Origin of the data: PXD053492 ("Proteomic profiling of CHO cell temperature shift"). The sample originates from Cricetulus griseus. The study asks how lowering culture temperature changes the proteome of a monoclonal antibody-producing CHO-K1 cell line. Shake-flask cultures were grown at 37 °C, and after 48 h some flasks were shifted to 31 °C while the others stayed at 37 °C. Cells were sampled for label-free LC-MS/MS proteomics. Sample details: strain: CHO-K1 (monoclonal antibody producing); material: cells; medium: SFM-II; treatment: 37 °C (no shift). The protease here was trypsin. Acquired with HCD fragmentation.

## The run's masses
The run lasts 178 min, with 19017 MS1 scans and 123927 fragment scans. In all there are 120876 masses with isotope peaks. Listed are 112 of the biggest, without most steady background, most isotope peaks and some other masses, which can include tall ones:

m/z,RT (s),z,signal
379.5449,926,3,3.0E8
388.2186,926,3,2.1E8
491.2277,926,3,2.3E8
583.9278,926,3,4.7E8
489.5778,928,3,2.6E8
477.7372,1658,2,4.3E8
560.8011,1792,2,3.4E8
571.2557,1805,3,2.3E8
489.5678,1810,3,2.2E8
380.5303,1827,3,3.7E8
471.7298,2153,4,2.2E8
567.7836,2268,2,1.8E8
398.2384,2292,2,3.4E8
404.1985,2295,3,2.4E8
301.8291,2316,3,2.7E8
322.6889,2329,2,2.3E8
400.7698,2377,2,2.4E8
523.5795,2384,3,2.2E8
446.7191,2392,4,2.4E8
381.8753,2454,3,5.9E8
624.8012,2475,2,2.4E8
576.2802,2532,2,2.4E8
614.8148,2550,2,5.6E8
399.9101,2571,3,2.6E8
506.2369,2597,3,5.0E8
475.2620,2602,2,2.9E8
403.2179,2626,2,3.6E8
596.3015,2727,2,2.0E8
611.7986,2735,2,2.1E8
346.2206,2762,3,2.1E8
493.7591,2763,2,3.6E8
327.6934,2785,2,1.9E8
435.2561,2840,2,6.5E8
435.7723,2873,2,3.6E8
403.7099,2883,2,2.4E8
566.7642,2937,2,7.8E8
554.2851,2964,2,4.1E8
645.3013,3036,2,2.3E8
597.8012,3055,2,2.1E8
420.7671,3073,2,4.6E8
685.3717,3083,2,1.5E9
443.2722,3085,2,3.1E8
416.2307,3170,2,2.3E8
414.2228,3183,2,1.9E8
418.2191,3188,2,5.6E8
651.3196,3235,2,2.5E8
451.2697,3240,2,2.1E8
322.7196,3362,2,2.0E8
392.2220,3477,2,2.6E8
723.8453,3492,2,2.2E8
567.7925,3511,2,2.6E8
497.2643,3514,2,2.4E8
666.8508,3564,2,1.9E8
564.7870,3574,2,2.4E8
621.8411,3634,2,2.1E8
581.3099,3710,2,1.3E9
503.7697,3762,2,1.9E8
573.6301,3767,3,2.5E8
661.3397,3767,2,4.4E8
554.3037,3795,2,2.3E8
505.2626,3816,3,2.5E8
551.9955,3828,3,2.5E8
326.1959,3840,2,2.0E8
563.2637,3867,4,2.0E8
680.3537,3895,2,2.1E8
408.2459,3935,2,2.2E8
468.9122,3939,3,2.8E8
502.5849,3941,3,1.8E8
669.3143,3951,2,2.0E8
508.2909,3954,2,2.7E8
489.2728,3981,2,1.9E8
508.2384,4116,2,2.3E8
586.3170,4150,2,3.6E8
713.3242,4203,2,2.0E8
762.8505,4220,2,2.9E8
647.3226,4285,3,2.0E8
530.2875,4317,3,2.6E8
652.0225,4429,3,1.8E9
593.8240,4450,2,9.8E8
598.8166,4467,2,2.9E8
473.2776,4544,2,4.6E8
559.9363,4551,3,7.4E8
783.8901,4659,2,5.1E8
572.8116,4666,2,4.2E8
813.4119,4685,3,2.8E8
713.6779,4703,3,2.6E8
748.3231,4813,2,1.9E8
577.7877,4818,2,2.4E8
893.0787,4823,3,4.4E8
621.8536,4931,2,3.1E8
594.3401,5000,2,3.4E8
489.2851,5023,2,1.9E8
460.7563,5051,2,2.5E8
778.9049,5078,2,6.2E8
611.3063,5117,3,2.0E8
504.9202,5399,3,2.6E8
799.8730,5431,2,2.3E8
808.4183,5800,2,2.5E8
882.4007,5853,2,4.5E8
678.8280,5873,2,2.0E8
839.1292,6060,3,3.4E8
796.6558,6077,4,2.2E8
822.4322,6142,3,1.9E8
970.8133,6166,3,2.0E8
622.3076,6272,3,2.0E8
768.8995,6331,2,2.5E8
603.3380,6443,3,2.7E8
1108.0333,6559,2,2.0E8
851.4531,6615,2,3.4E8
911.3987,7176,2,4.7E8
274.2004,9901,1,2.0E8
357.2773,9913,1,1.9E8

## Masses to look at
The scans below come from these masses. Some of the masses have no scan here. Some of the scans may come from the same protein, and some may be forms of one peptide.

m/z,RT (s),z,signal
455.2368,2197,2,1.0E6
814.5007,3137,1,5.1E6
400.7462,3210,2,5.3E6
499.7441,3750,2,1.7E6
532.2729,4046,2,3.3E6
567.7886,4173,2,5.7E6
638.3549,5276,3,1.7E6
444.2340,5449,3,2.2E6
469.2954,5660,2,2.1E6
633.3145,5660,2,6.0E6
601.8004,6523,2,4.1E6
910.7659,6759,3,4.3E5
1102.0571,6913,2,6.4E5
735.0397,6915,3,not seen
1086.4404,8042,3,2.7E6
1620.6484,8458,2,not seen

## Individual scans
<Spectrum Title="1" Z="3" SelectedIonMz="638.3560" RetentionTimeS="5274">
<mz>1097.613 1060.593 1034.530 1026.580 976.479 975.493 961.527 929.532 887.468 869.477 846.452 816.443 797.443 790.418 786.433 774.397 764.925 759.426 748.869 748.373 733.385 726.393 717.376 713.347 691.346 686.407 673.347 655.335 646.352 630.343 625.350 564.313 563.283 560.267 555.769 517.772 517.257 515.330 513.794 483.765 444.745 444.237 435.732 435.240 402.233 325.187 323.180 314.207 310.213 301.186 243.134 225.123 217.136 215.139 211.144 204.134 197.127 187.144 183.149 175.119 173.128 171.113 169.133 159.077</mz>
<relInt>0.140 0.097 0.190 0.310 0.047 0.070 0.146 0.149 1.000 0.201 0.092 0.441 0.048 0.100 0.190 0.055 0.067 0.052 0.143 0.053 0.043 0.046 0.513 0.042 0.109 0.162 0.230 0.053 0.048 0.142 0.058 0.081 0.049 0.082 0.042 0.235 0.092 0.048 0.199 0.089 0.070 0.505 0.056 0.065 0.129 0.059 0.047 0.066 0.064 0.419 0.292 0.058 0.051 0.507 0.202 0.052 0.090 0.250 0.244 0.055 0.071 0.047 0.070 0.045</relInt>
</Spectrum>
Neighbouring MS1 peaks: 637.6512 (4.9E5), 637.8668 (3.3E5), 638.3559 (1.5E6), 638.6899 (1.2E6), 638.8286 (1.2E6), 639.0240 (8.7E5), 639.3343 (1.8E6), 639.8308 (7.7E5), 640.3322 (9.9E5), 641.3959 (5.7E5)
Plausible peptides:
1. KESQSILTPLVSLDTPGK, high
From: Glyoxalase domain-containing protein 4 (Glod4, G3HTG9)
Matched peaks: 183.149: int. PL-CO; 187.144: int. LT-CO; 197.127: int. LT-H2O; 204.134: y2; 211.144: int. PL; 215.139: int. LT; 301.186: y3; 310.213: int. PLV; 314.207: int. SIL; 402.233: y4; 435.240: b8-H2O++; 435.732: b8-NH3++; 483.765: b9-H2O++; 513.794: y10++; 517.257: y5; 560.267: b5; 564.313: y11++; 625.350: int. PLVSLD; 630.343: y6; 655.335: b6-H2O; 673.347: b6; 717.376: y7; 786.433: b7; 816.443: y8; 869.477: b8-H2O; 929.532: y9; 1026.580: y10; 1097.613: b10

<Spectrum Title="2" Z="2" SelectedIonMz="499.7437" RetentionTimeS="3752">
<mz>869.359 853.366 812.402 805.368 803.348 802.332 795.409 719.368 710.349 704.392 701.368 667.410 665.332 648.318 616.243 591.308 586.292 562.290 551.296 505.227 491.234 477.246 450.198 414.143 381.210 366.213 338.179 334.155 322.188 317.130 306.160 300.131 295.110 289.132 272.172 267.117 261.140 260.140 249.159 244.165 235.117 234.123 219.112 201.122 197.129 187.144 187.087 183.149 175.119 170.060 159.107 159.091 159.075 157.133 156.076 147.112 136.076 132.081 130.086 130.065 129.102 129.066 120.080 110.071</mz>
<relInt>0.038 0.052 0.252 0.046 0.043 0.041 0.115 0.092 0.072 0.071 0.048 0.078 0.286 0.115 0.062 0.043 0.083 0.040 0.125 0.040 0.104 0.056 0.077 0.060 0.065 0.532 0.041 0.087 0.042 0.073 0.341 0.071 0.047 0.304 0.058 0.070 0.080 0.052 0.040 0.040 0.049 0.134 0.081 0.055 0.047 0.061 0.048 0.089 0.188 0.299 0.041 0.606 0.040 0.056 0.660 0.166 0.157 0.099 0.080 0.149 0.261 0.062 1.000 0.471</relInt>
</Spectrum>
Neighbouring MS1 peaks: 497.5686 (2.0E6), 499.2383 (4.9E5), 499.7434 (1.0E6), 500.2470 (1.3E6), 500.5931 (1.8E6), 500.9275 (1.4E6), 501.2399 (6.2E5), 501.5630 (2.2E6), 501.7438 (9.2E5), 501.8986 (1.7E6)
Plausible peptides:
1. WFNGQPIH, high
From: Splicing factor U2AF 35 kDa subunit isoform X4 (U2af1, A0A8C2LDR2)
Matched peaks: 110.071: imm(H); 120.080: imm(F); 156.076: y1; 159.091: imm(W); 300.131: int. NGQ; 306.160: a2; 334.155: b2; 366.213: y3; 477.246: y4-NH3; 491.234: parent-NH3++; 551.296: y5; 616.243: b5-NH3; 648.318: y6-NH3; 665.332: y6; 812.402: y7

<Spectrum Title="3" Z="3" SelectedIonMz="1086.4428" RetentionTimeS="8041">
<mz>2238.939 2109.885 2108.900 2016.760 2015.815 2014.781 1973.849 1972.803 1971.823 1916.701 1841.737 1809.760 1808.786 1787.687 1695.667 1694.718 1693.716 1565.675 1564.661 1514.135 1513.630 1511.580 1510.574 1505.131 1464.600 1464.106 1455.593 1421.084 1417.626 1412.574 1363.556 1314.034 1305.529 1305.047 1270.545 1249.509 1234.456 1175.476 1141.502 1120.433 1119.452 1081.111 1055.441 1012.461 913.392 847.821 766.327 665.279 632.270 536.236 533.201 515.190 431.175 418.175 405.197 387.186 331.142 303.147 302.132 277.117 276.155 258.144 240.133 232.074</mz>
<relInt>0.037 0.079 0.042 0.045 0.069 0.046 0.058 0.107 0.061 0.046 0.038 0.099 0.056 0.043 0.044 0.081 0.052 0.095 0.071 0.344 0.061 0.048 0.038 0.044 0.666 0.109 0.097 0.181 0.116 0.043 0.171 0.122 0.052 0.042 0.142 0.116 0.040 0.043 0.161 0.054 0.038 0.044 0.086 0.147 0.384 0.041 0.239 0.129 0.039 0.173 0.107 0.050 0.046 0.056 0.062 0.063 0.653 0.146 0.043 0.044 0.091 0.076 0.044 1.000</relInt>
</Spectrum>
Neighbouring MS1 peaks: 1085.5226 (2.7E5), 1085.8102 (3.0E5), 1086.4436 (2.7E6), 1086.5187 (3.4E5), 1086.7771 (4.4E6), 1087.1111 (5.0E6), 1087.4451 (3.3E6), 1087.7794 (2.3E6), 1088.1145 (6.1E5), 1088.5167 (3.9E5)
Plausible peptides:
1. C(cam)AVSDVEMQEHYDEFFEEVFTEMEEK, high
From: Splicing factor U2AF 35 kDa subunit isoform X4 (U2af1, A0A8C2LDR2)
Matched peaks: 232.074: b2; 258.144: y2-H2O; 276.155: y2; 277.117: int. EF; 302.132: int. VSD; 303.147: a3; 331.142: b3; 387.186: y3-H2O; 405.197: y3; 418.175: b4; 431.175: int. SDVE; 515.190: b5-H2O; 533.201: b5; 536.236: y4; 632.270: b6; 665.279: y5; 766.327: y6; 913.392: y7; 1012.461: y8; 1119.452: y17++; 1141.502: y9; 1270.545: y10; 1417.626: y11; 1455.593: y23-NH3++; 1464.106: y23++; 1505.131: y24-NH3++; 1513.630: y24++; 1693.716: y13; 1694.718: y13 isotope; 1971.823: y15; 2108.900: y16

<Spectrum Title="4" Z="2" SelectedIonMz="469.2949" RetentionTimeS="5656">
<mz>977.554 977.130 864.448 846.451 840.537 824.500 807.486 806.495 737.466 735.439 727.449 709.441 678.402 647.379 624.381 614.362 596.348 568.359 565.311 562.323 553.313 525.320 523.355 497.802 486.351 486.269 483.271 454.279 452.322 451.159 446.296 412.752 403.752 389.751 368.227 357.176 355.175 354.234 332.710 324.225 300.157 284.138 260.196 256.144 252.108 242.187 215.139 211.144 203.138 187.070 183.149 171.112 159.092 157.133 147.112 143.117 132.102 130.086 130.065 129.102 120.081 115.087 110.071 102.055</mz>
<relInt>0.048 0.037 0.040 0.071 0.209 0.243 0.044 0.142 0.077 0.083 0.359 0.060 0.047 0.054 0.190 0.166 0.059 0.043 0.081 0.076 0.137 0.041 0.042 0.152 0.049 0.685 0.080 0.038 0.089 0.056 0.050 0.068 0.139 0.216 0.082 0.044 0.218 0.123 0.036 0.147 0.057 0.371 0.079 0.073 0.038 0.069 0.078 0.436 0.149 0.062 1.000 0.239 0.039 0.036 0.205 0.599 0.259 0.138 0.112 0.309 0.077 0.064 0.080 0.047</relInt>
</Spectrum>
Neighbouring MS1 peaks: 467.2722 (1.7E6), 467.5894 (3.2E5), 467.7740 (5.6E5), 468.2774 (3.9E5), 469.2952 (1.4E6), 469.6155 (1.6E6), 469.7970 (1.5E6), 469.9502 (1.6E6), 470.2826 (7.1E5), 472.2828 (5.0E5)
Plausible peptides:
1. LSLQHVIK, fairly high
From: Centrosomal protein 250 (Cep250, A0A8C2LV75)
Matched peaks: 110.071: imm(H); 129.102: y1-H2O; 130.086: y1-NH3; 147.112: y1; 242.187: y2-H2O; 260.196: y2; 412.752: y7++; 624.381: y5; 737.466: y6; 824.500: y7

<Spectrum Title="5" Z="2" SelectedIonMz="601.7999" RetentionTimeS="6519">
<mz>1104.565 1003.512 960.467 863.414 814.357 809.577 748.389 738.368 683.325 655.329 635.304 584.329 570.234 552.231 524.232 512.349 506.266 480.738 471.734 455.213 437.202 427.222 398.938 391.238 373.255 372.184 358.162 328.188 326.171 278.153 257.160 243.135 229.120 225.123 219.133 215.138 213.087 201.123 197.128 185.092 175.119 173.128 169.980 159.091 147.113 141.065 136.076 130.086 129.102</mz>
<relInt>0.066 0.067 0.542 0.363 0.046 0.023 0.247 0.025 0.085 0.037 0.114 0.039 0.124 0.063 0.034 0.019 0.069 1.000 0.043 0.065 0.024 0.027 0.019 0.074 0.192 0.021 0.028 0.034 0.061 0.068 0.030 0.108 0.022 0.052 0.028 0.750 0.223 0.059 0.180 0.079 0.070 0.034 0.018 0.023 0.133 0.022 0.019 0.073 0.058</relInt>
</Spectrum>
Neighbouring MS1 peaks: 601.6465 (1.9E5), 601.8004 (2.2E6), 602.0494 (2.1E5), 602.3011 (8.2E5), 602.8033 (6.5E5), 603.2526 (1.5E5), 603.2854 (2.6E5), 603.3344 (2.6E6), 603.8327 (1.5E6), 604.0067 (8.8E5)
Plausible peptides:
1. ELPDLEDLMK, high
From: Glyoxalase domain-containing protein 4 (Glod4, G3HTG9)
Matched peaks: 129.102: y1-H2O; 130.086: y1-NH3; 147.113: y1; 185.092: int. PD-CO; 201.123: int. DL-CO; 213.087: int. PD; 215.138: a2; 225.123: b2-H2O; 229.120: int. DL; 243.135: b2; 278.153: y2; 326.171: int. LPD; 358.162: int. DLE; 391.238: y3; 437.202: b4-H2O; 455.213: b4; 471.734: y8-H2O++; 480.738: y8++; 506.266: y4; 635.304: y5; 683.325: int. PDLEDL; 748.389: y6; 863.414: y7; 960.467: y8

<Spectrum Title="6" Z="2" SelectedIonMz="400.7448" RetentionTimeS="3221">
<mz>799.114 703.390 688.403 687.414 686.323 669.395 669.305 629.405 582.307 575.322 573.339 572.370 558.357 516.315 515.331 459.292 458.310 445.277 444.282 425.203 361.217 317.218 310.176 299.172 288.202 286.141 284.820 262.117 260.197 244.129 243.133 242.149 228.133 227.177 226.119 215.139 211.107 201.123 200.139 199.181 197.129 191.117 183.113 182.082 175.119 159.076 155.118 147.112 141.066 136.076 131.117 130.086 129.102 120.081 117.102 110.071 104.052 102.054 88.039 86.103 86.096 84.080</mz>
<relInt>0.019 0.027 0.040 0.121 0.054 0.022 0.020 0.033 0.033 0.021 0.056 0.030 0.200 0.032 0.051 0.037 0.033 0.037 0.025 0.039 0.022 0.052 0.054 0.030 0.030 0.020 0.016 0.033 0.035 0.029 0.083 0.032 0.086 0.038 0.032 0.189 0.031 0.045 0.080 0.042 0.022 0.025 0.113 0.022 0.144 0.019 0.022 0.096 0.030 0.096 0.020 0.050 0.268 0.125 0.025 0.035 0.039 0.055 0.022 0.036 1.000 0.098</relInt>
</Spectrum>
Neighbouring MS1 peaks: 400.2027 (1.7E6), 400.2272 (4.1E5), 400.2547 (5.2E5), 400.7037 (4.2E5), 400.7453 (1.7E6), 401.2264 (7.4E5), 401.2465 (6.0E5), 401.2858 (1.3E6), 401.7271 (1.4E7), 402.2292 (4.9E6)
Plausible peptides:
1. LELQGIK, high
From: Glyoxalase domain-containing protein 4 (Glod4, G3HTG9)
Matched peaks: 84.080: imm(K-NH3); 86.096: imm(L/I); 102.054: imm(E); 129.102: y1-H2O; 130.086: y1-NH3; 147.112: y1; 215.139: a2; 242.149: int. LQ; 243.133: b2; 260.197: y2; 299.172: int. LQG; 317.218: y3; 445.277: y4; 558.357: y5; 669.395: y6-H2O; 687.414: y6

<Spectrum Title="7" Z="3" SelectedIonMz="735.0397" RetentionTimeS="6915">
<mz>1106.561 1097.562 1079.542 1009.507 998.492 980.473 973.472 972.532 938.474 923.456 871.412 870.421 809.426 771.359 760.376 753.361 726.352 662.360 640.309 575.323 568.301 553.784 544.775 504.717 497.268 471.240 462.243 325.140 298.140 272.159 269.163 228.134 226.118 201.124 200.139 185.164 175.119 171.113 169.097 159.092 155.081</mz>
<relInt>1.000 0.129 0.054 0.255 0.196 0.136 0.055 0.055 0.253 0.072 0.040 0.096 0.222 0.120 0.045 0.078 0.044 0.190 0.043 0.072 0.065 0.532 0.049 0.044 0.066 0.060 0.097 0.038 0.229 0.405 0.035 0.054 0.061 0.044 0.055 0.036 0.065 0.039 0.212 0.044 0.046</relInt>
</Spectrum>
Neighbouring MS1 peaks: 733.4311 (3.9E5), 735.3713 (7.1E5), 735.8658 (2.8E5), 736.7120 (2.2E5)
Plausible peptides:
1. AGGTGLEQGVAGVPAEFSIWTR, high
From: Filamin-C isoform 3 (H671_1g2304, A0A061IKT3)
Matched peaks: 159.092: imm(W); 169.097: int. PA; 171.113: int. GL; 175.119: y1; 201.124: int. SI; 228.134: int. GVA; 272.159: int. TGL; 298.140: int. PAE; 462.243: y3; 544.775: y9-H2O++; 553.784: y9++; 575.323: y4; 662.360: y5; 753.361: b9-H2O; 771.359: b9; 809.426: y6; 870.421: b10; 923.456: b11-H2O; 938.474: y7; 980.473: b12-H2O; 998.492: b12; 1009.507: y8; 1079.542: b13-H2O; 1097.562: b13; 1106.561: y9

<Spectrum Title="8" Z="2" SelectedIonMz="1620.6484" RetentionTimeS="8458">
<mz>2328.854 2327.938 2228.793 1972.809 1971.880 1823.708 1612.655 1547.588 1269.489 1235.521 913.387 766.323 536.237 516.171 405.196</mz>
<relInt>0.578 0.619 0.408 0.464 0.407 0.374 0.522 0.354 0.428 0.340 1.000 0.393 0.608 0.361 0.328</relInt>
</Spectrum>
Plausible peptides:
1. C(pyrocam)AVSDVEMQEHYDEFFEEVFTEMEEK, very low
From: Splicing factor U2AF 35 kDa subunit isoform X4 (U2af1, A0A8C2LDR2), if the peptide is right
Matched peaks: 405.196: y3; 516.171: b5; 536.237: y4; 766.323: y6; 913.387: y7; 1269.489: b11; 1547.588: b13; 1823.708: b15; 2327.938: b19

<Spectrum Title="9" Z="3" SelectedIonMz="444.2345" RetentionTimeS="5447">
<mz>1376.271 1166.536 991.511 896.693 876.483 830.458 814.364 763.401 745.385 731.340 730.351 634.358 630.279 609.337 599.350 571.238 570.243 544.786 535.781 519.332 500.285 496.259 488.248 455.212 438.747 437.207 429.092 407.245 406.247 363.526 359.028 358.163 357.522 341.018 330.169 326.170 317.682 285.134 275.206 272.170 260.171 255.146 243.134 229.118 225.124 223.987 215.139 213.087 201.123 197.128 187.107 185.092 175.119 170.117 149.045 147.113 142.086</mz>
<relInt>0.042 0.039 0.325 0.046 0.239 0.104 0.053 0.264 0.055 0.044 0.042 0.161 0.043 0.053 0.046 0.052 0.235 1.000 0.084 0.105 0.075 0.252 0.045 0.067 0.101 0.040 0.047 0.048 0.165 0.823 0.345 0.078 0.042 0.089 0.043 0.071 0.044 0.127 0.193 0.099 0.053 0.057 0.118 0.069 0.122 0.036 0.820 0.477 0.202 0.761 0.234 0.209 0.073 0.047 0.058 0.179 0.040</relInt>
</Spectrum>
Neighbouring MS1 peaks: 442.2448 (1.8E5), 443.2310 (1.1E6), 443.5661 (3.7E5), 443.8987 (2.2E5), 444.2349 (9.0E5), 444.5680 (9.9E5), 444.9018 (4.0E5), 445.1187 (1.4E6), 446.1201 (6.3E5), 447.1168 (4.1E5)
Against scan 5, this peptide measures about 128.10 Da heavier. The peaks in common include scan 5's b2, b4 and y1. Moved by the same mass: scan 5's y2 to 406.247 (y3 here), y3 to 519.332 (y4 here), y4 to 634.358 (y5 here), y5 to 763.401 (y6 here), y6 to 876.483 (y7 here).
Plausible peptides:
1. ELPDLEDLMKK, high
From: Glyoxalase domain-containing protein 4 (Glod4, G3HTG9)
Matched peaks: 147.113: y1; 185.092: int. PD-CO; 201.123: int. DL-CO; 213.087: int. PD; 215.139: a2; 225.124: b2-H2O; 229.118: int. DL; 243.134: b2; 260.171: y4++; 275.206: y2; 317.682: y5++; 326.170: int. LPD; 358.163: int. DLE; 363.526: y9+++; 406.247: y3; 437.207: b4-H2O; 438.747: y7++; 455.212: b4; 496.259: y8++; 519.332: y4; 535.781: y9-H2O++; 544.786: y9++; 570.243: int. PDLED; 634.358: y5; 745.385: y6-H2O; 763.401: y6; 876.483: y7; 991.511: y8

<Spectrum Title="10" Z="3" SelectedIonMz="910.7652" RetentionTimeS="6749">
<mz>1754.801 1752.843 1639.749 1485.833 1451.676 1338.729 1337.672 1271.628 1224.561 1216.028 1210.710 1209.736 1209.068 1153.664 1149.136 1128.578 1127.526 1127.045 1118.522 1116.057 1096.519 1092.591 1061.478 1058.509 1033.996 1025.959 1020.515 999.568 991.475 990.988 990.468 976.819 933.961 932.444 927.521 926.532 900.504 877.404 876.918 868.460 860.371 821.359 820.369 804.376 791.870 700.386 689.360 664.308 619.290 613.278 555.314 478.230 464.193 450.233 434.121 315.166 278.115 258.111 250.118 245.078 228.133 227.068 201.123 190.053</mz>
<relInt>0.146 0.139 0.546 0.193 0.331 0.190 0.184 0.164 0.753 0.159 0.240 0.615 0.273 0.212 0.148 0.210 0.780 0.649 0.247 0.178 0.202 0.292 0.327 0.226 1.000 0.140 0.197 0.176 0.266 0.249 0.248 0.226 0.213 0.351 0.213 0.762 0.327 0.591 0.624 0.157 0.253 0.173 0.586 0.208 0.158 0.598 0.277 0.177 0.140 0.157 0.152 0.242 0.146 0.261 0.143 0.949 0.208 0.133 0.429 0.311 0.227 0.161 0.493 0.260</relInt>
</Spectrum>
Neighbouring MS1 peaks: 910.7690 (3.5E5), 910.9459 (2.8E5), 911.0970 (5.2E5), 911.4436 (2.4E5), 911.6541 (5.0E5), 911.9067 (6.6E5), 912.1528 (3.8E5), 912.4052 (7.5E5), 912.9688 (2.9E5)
Plausible peptides:
1. SLNYWSNLLGMNIYEQDEEKQR, high
From: Glyoxalase domain-containing protein 4 (Glod4, G3HTG9)
Matched peaks: 201.123: b2; 227.068: int. DE-H2O; 228.133: int. LN; 245.078: int. DE; 250.118: int. NY-CO; 278.115: int. NY; 315.166: b3; 450.233: a4; 464.193: int. NYW; 478.230: b4; 664.308: b5; 689.360: y5; 791.870: y12++; 804.376: y6; 820.369: y13++; 876.918: y14++; 932.444: y7; 990.468: y16++; 1033.996: y17++; 1061.478: y8; 1118.522: y18-NH3++; 1127.045: y18++; 1224.561: y9; 1451.676: y11; 1639.749: y13; 1752.843: y14

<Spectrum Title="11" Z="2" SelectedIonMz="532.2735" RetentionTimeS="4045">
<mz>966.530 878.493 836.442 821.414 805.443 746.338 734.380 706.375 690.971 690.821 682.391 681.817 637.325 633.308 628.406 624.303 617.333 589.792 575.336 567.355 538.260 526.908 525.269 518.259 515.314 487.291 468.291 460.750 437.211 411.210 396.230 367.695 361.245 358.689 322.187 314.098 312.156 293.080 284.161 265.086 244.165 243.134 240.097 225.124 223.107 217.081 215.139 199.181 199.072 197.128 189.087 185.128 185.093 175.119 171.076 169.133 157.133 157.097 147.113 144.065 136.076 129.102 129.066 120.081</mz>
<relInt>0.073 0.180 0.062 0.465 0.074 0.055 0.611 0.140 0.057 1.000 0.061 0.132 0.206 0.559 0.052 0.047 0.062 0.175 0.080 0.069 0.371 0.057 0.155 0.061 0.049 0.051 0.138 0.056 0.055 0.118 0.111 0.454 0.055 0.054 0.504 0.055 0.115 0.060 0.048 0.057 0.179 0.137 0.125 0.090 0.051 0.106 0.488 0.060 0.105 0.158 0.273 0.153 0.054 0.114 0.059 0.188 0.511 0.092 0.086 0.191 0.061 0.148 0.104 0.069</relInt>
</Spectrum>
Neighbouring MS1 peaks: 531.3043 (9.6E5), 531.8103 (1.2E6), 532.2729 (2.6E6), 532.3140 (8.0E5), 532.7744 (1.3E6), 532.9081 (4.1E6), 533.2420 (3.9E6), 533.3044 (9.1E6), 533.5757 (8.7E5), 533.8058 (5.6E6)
Plausible peptides:
1. ELSPVTDFR, high
From: Splicing factor U2AF 35 kDa subunit isoform X4 (U2af1, A0A8C2LDR2)
Matched peaks: 120.081: imm(F); 175.119: y1; 215.139: a2; 225.124: b2-H2O; 243.134: b2; 284.161: int. SPV; 312.156: b3-H2O; 322.187: y2; 358.689: y6-H2O++; 367.695: y6++; 411.210: y7++; 437.211: y3; 538.260: y4; 637.325: y5; 734.380: y6; 821.414: y7

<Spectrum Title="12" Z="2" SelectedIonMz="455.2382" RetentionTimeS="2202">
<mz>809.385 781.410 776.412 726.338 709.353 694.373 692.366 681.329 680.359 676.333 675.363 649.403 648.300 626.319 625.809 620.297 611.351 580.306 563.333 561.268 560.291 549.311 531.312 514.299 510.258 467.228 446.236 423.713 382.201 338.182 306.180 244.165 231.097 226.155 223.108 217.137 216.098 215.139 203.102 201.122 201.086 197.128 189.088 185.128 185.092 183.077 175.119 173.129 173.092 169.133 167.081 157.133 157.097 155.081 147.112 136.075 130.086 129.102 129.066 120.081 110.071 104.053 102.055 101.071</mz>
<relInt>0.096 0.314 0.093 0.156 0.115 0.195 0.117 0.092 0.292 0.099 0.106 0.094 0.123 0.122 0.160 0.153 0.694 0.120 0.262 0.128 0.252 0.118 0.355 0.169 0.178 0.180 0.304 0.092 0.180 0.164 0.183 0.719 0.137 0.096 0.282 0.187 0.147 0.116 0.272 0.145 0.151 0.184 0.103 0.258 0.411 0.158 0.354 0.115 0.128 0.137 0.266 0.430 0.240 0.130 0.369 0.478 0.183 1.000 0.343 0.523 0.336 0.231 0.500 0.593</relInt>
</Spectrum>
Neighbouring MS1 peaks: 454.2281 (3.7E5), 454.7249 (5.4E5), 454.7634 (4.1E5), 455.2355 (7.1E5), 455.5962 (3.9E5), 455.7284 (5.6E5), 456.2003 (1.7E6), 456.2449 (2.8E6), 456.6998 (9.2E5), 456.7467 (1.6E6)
Plausible peptides:
1. GASYSSIPK, high
From: Filamin-C isoform 3 (H671_1g2304, A0A061IKT3)
Matched peaks: 101.071: a2; 129.066: b2; 129.102: y1-H2O; 130.086: y1-NH3; 136.075: imm(Y); 147.112: y1; 216.098: b3; 226.155: y2-H2O; 244.165: y2; 382.201: y7-H2O++; 446.236: parent-H2O++; 531.312: y5; 648.300: b7-H2O; 694.373: y6; 781.410: y7

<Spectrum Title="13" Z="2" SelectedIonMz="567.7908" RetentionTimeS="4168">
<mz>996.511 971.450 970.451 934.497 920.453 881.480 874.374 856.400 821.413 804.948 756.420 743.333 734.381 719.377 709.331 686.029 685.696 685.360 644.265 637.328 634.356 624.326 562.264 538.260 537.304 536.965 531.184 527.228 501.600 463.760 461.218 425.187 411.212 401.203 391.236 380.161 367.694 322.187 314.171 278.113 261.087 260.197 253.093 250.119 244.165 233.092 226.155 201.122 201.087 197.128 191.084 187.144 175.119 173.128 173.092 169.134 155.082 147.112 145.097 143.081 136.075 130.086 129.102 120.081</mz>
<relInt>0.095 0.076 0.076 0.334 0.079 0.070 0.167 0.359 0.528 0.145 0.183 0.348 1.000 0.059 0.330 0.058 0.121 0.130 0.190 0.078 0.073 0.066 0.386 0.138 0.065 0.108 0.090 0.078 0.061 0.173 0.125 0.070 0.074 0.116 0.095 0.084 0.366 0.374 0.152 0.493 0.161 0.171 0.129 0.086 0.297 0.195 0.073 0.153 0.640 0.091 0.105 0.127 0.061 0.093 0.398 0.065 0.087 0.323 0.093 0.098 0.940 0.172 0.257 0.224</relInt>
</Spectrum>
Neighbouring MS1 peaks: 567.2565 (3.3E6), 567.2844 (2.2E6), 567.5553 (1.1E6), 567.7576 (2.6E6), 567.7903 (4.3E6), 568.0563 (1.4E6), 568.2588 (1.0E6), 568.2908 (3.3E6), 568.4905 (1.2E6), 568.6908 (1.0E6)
Compared with scan 11, the neutral mass is about 71.03 Da heavier. Shared peaks include scan 11's y1, y2, y4, y5, y6, y6++, y7 and y7++. Shifted by that mass: that scan's b2 to 314.171 (b3 here).
Plausible peptides:
1. AELSPVTDFR, high
From: Splicing factor U2AF 35 kDa subunit isoform X4 (U2af1, A0A8C2LDR2)
Matched peaks: 120.081: imm(F); 173.092: a2; 175.119: y1; 201.087: b2; 314.171: b3; 322.187: y2; 367.694: y6++; 401.203: b4; 411.212: y7++; 538.260: y4; 637.328: y5; 734.381: y6; 821.413: y7; 934.497: y8

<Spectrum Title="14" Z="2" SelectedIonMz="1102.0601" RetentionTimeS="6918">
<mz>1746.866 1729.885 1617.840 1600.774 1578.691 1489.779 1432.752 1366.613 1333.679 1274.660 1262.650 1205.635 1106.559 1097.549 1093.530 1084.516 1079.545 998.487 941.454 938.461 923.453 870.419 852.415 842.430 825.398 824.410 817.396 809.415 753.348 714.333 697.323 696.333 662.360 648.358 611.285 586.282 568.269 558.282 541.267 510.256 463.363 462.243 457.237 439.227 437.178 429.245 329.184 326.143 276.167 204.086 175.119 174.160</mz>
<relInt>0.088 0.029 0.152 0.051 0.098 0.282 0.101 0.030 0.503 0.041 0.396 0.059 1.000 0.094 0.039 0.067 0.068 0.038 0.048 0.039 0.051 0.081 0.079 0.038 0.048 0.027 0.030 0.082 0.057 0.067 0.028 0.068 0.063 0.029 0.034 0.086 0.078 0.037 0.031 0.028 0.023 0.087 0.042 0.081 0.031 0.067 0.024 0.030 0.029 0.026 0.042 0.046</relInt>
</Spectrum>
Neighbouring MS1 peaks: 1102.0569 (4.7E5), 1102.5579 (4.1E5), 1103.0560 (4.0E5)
The same neutral mass as scan 7, at another charge and at about the same time. Recurring here: scan 7's b12, b13, y1, y3, y5, y6, y7 and y9.
Plausible peptides:
1. AGGTGLEQGVAGVPAEFSIWTR, high
From: Filamin-C isoform 3 (H671_1g2304, A0A061IKT3)
Matched peaks: 175.119: y1; 276.167: y2; 326.143: b5-H2O; 329.184: int. GTGL; 429.245: a6; 439.227: b6-H2O; 457.237: b6; 462.243: y3; 558.282: a7; 568.269: b7-H2O; 586.282: b7; 662.360: y5; 696.333: b8-H2O; 697.323: b8-NH3; 714.333: b8; 753.348: b9-H2O; 809.415: y6; 842.430: a10; 852.415: b10-H2O; 870.419: b10; 923.453: b11-H2O; 938.461: y7; 941.454: b11; 998.487: b12; 1079.545: b13-H2O; 1093.530: parent-NH3++; 1097.549: b13; 1106.559: y9; 1205.635: y10; 1262.650: y11; 1333.679: y12; 1432.752: y13; 1489.779: y14; 1617.840: y15; 1729.885: y16-NH3; 1746.866: y16

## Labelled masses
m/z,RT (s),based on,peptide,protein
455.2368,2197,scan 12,GASYSSIPK,Filamin-C isoform 3 (A0A061IKT3)
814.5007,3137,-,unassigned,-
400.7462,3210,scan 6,LELQGIK,Glod4
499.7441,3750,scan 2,WFNGQPIH,U2af1
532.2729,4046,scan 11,ELSPVTDFR,U2af1
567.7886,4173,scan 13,AELSPVTDFR,U2af1
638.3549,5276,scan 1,KESQSILTPLVSLDTPGK,Glod4
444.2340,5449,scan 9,ELPDLEDLMKK,Glod4
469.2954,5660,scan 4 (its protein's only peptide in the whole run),LSLQHVIK,Cep250 (rests on one peptide)
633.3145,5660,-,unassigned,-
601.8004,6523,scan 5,ELPDLEDLMK,Glod4
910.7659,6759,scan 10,SLNYWSNLLGMNIYEQDEEKQR,Glod4
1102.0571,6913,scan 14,AGGTGLEQGVAGVPAEFSIWTR,Filamin-C isoform 3 (A0A061IKT3)
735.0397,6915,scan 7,AGGTGLEQGVAGVPAEFSIWTR,Filamin-C isoform 3 (A0A061IKT3)
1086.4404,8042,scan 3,C(cam)AVSDVEMQEHYDEFFEEVFTEMEEK,U2af1
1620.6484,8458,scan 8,C(pyrocam)AVSDVEMQEHYDEFFEEVFTEMEEK (only a guess),"U2af1, if the peptide is right"

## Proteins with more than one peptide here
- Scans 1, 5, 6, 9 and 10: 5 peptides of Glyoxalase domain-containing protein 4 (Glod4, G3HTG9). These scans cover residues 151-172, 184-190 and 210-237 of its 298 residues.
- Scans 2, 3, 11 and 13: 4 peptides of Splicing factor U2AF 35 kDa subunit isoform X4 (U2af1, A0A8C2LDR2). These scans cover residues 67-92 and 134-151 of its 239 residues. Scan 8 may belong here too.
- Scans 7, 12 and 14: 2 peptides of Filamin-C isoform 3 (H671_1g2304, A0A061IKT3). These scans cover residues 2258-2279 and 2561-2569 of its 2664 residues.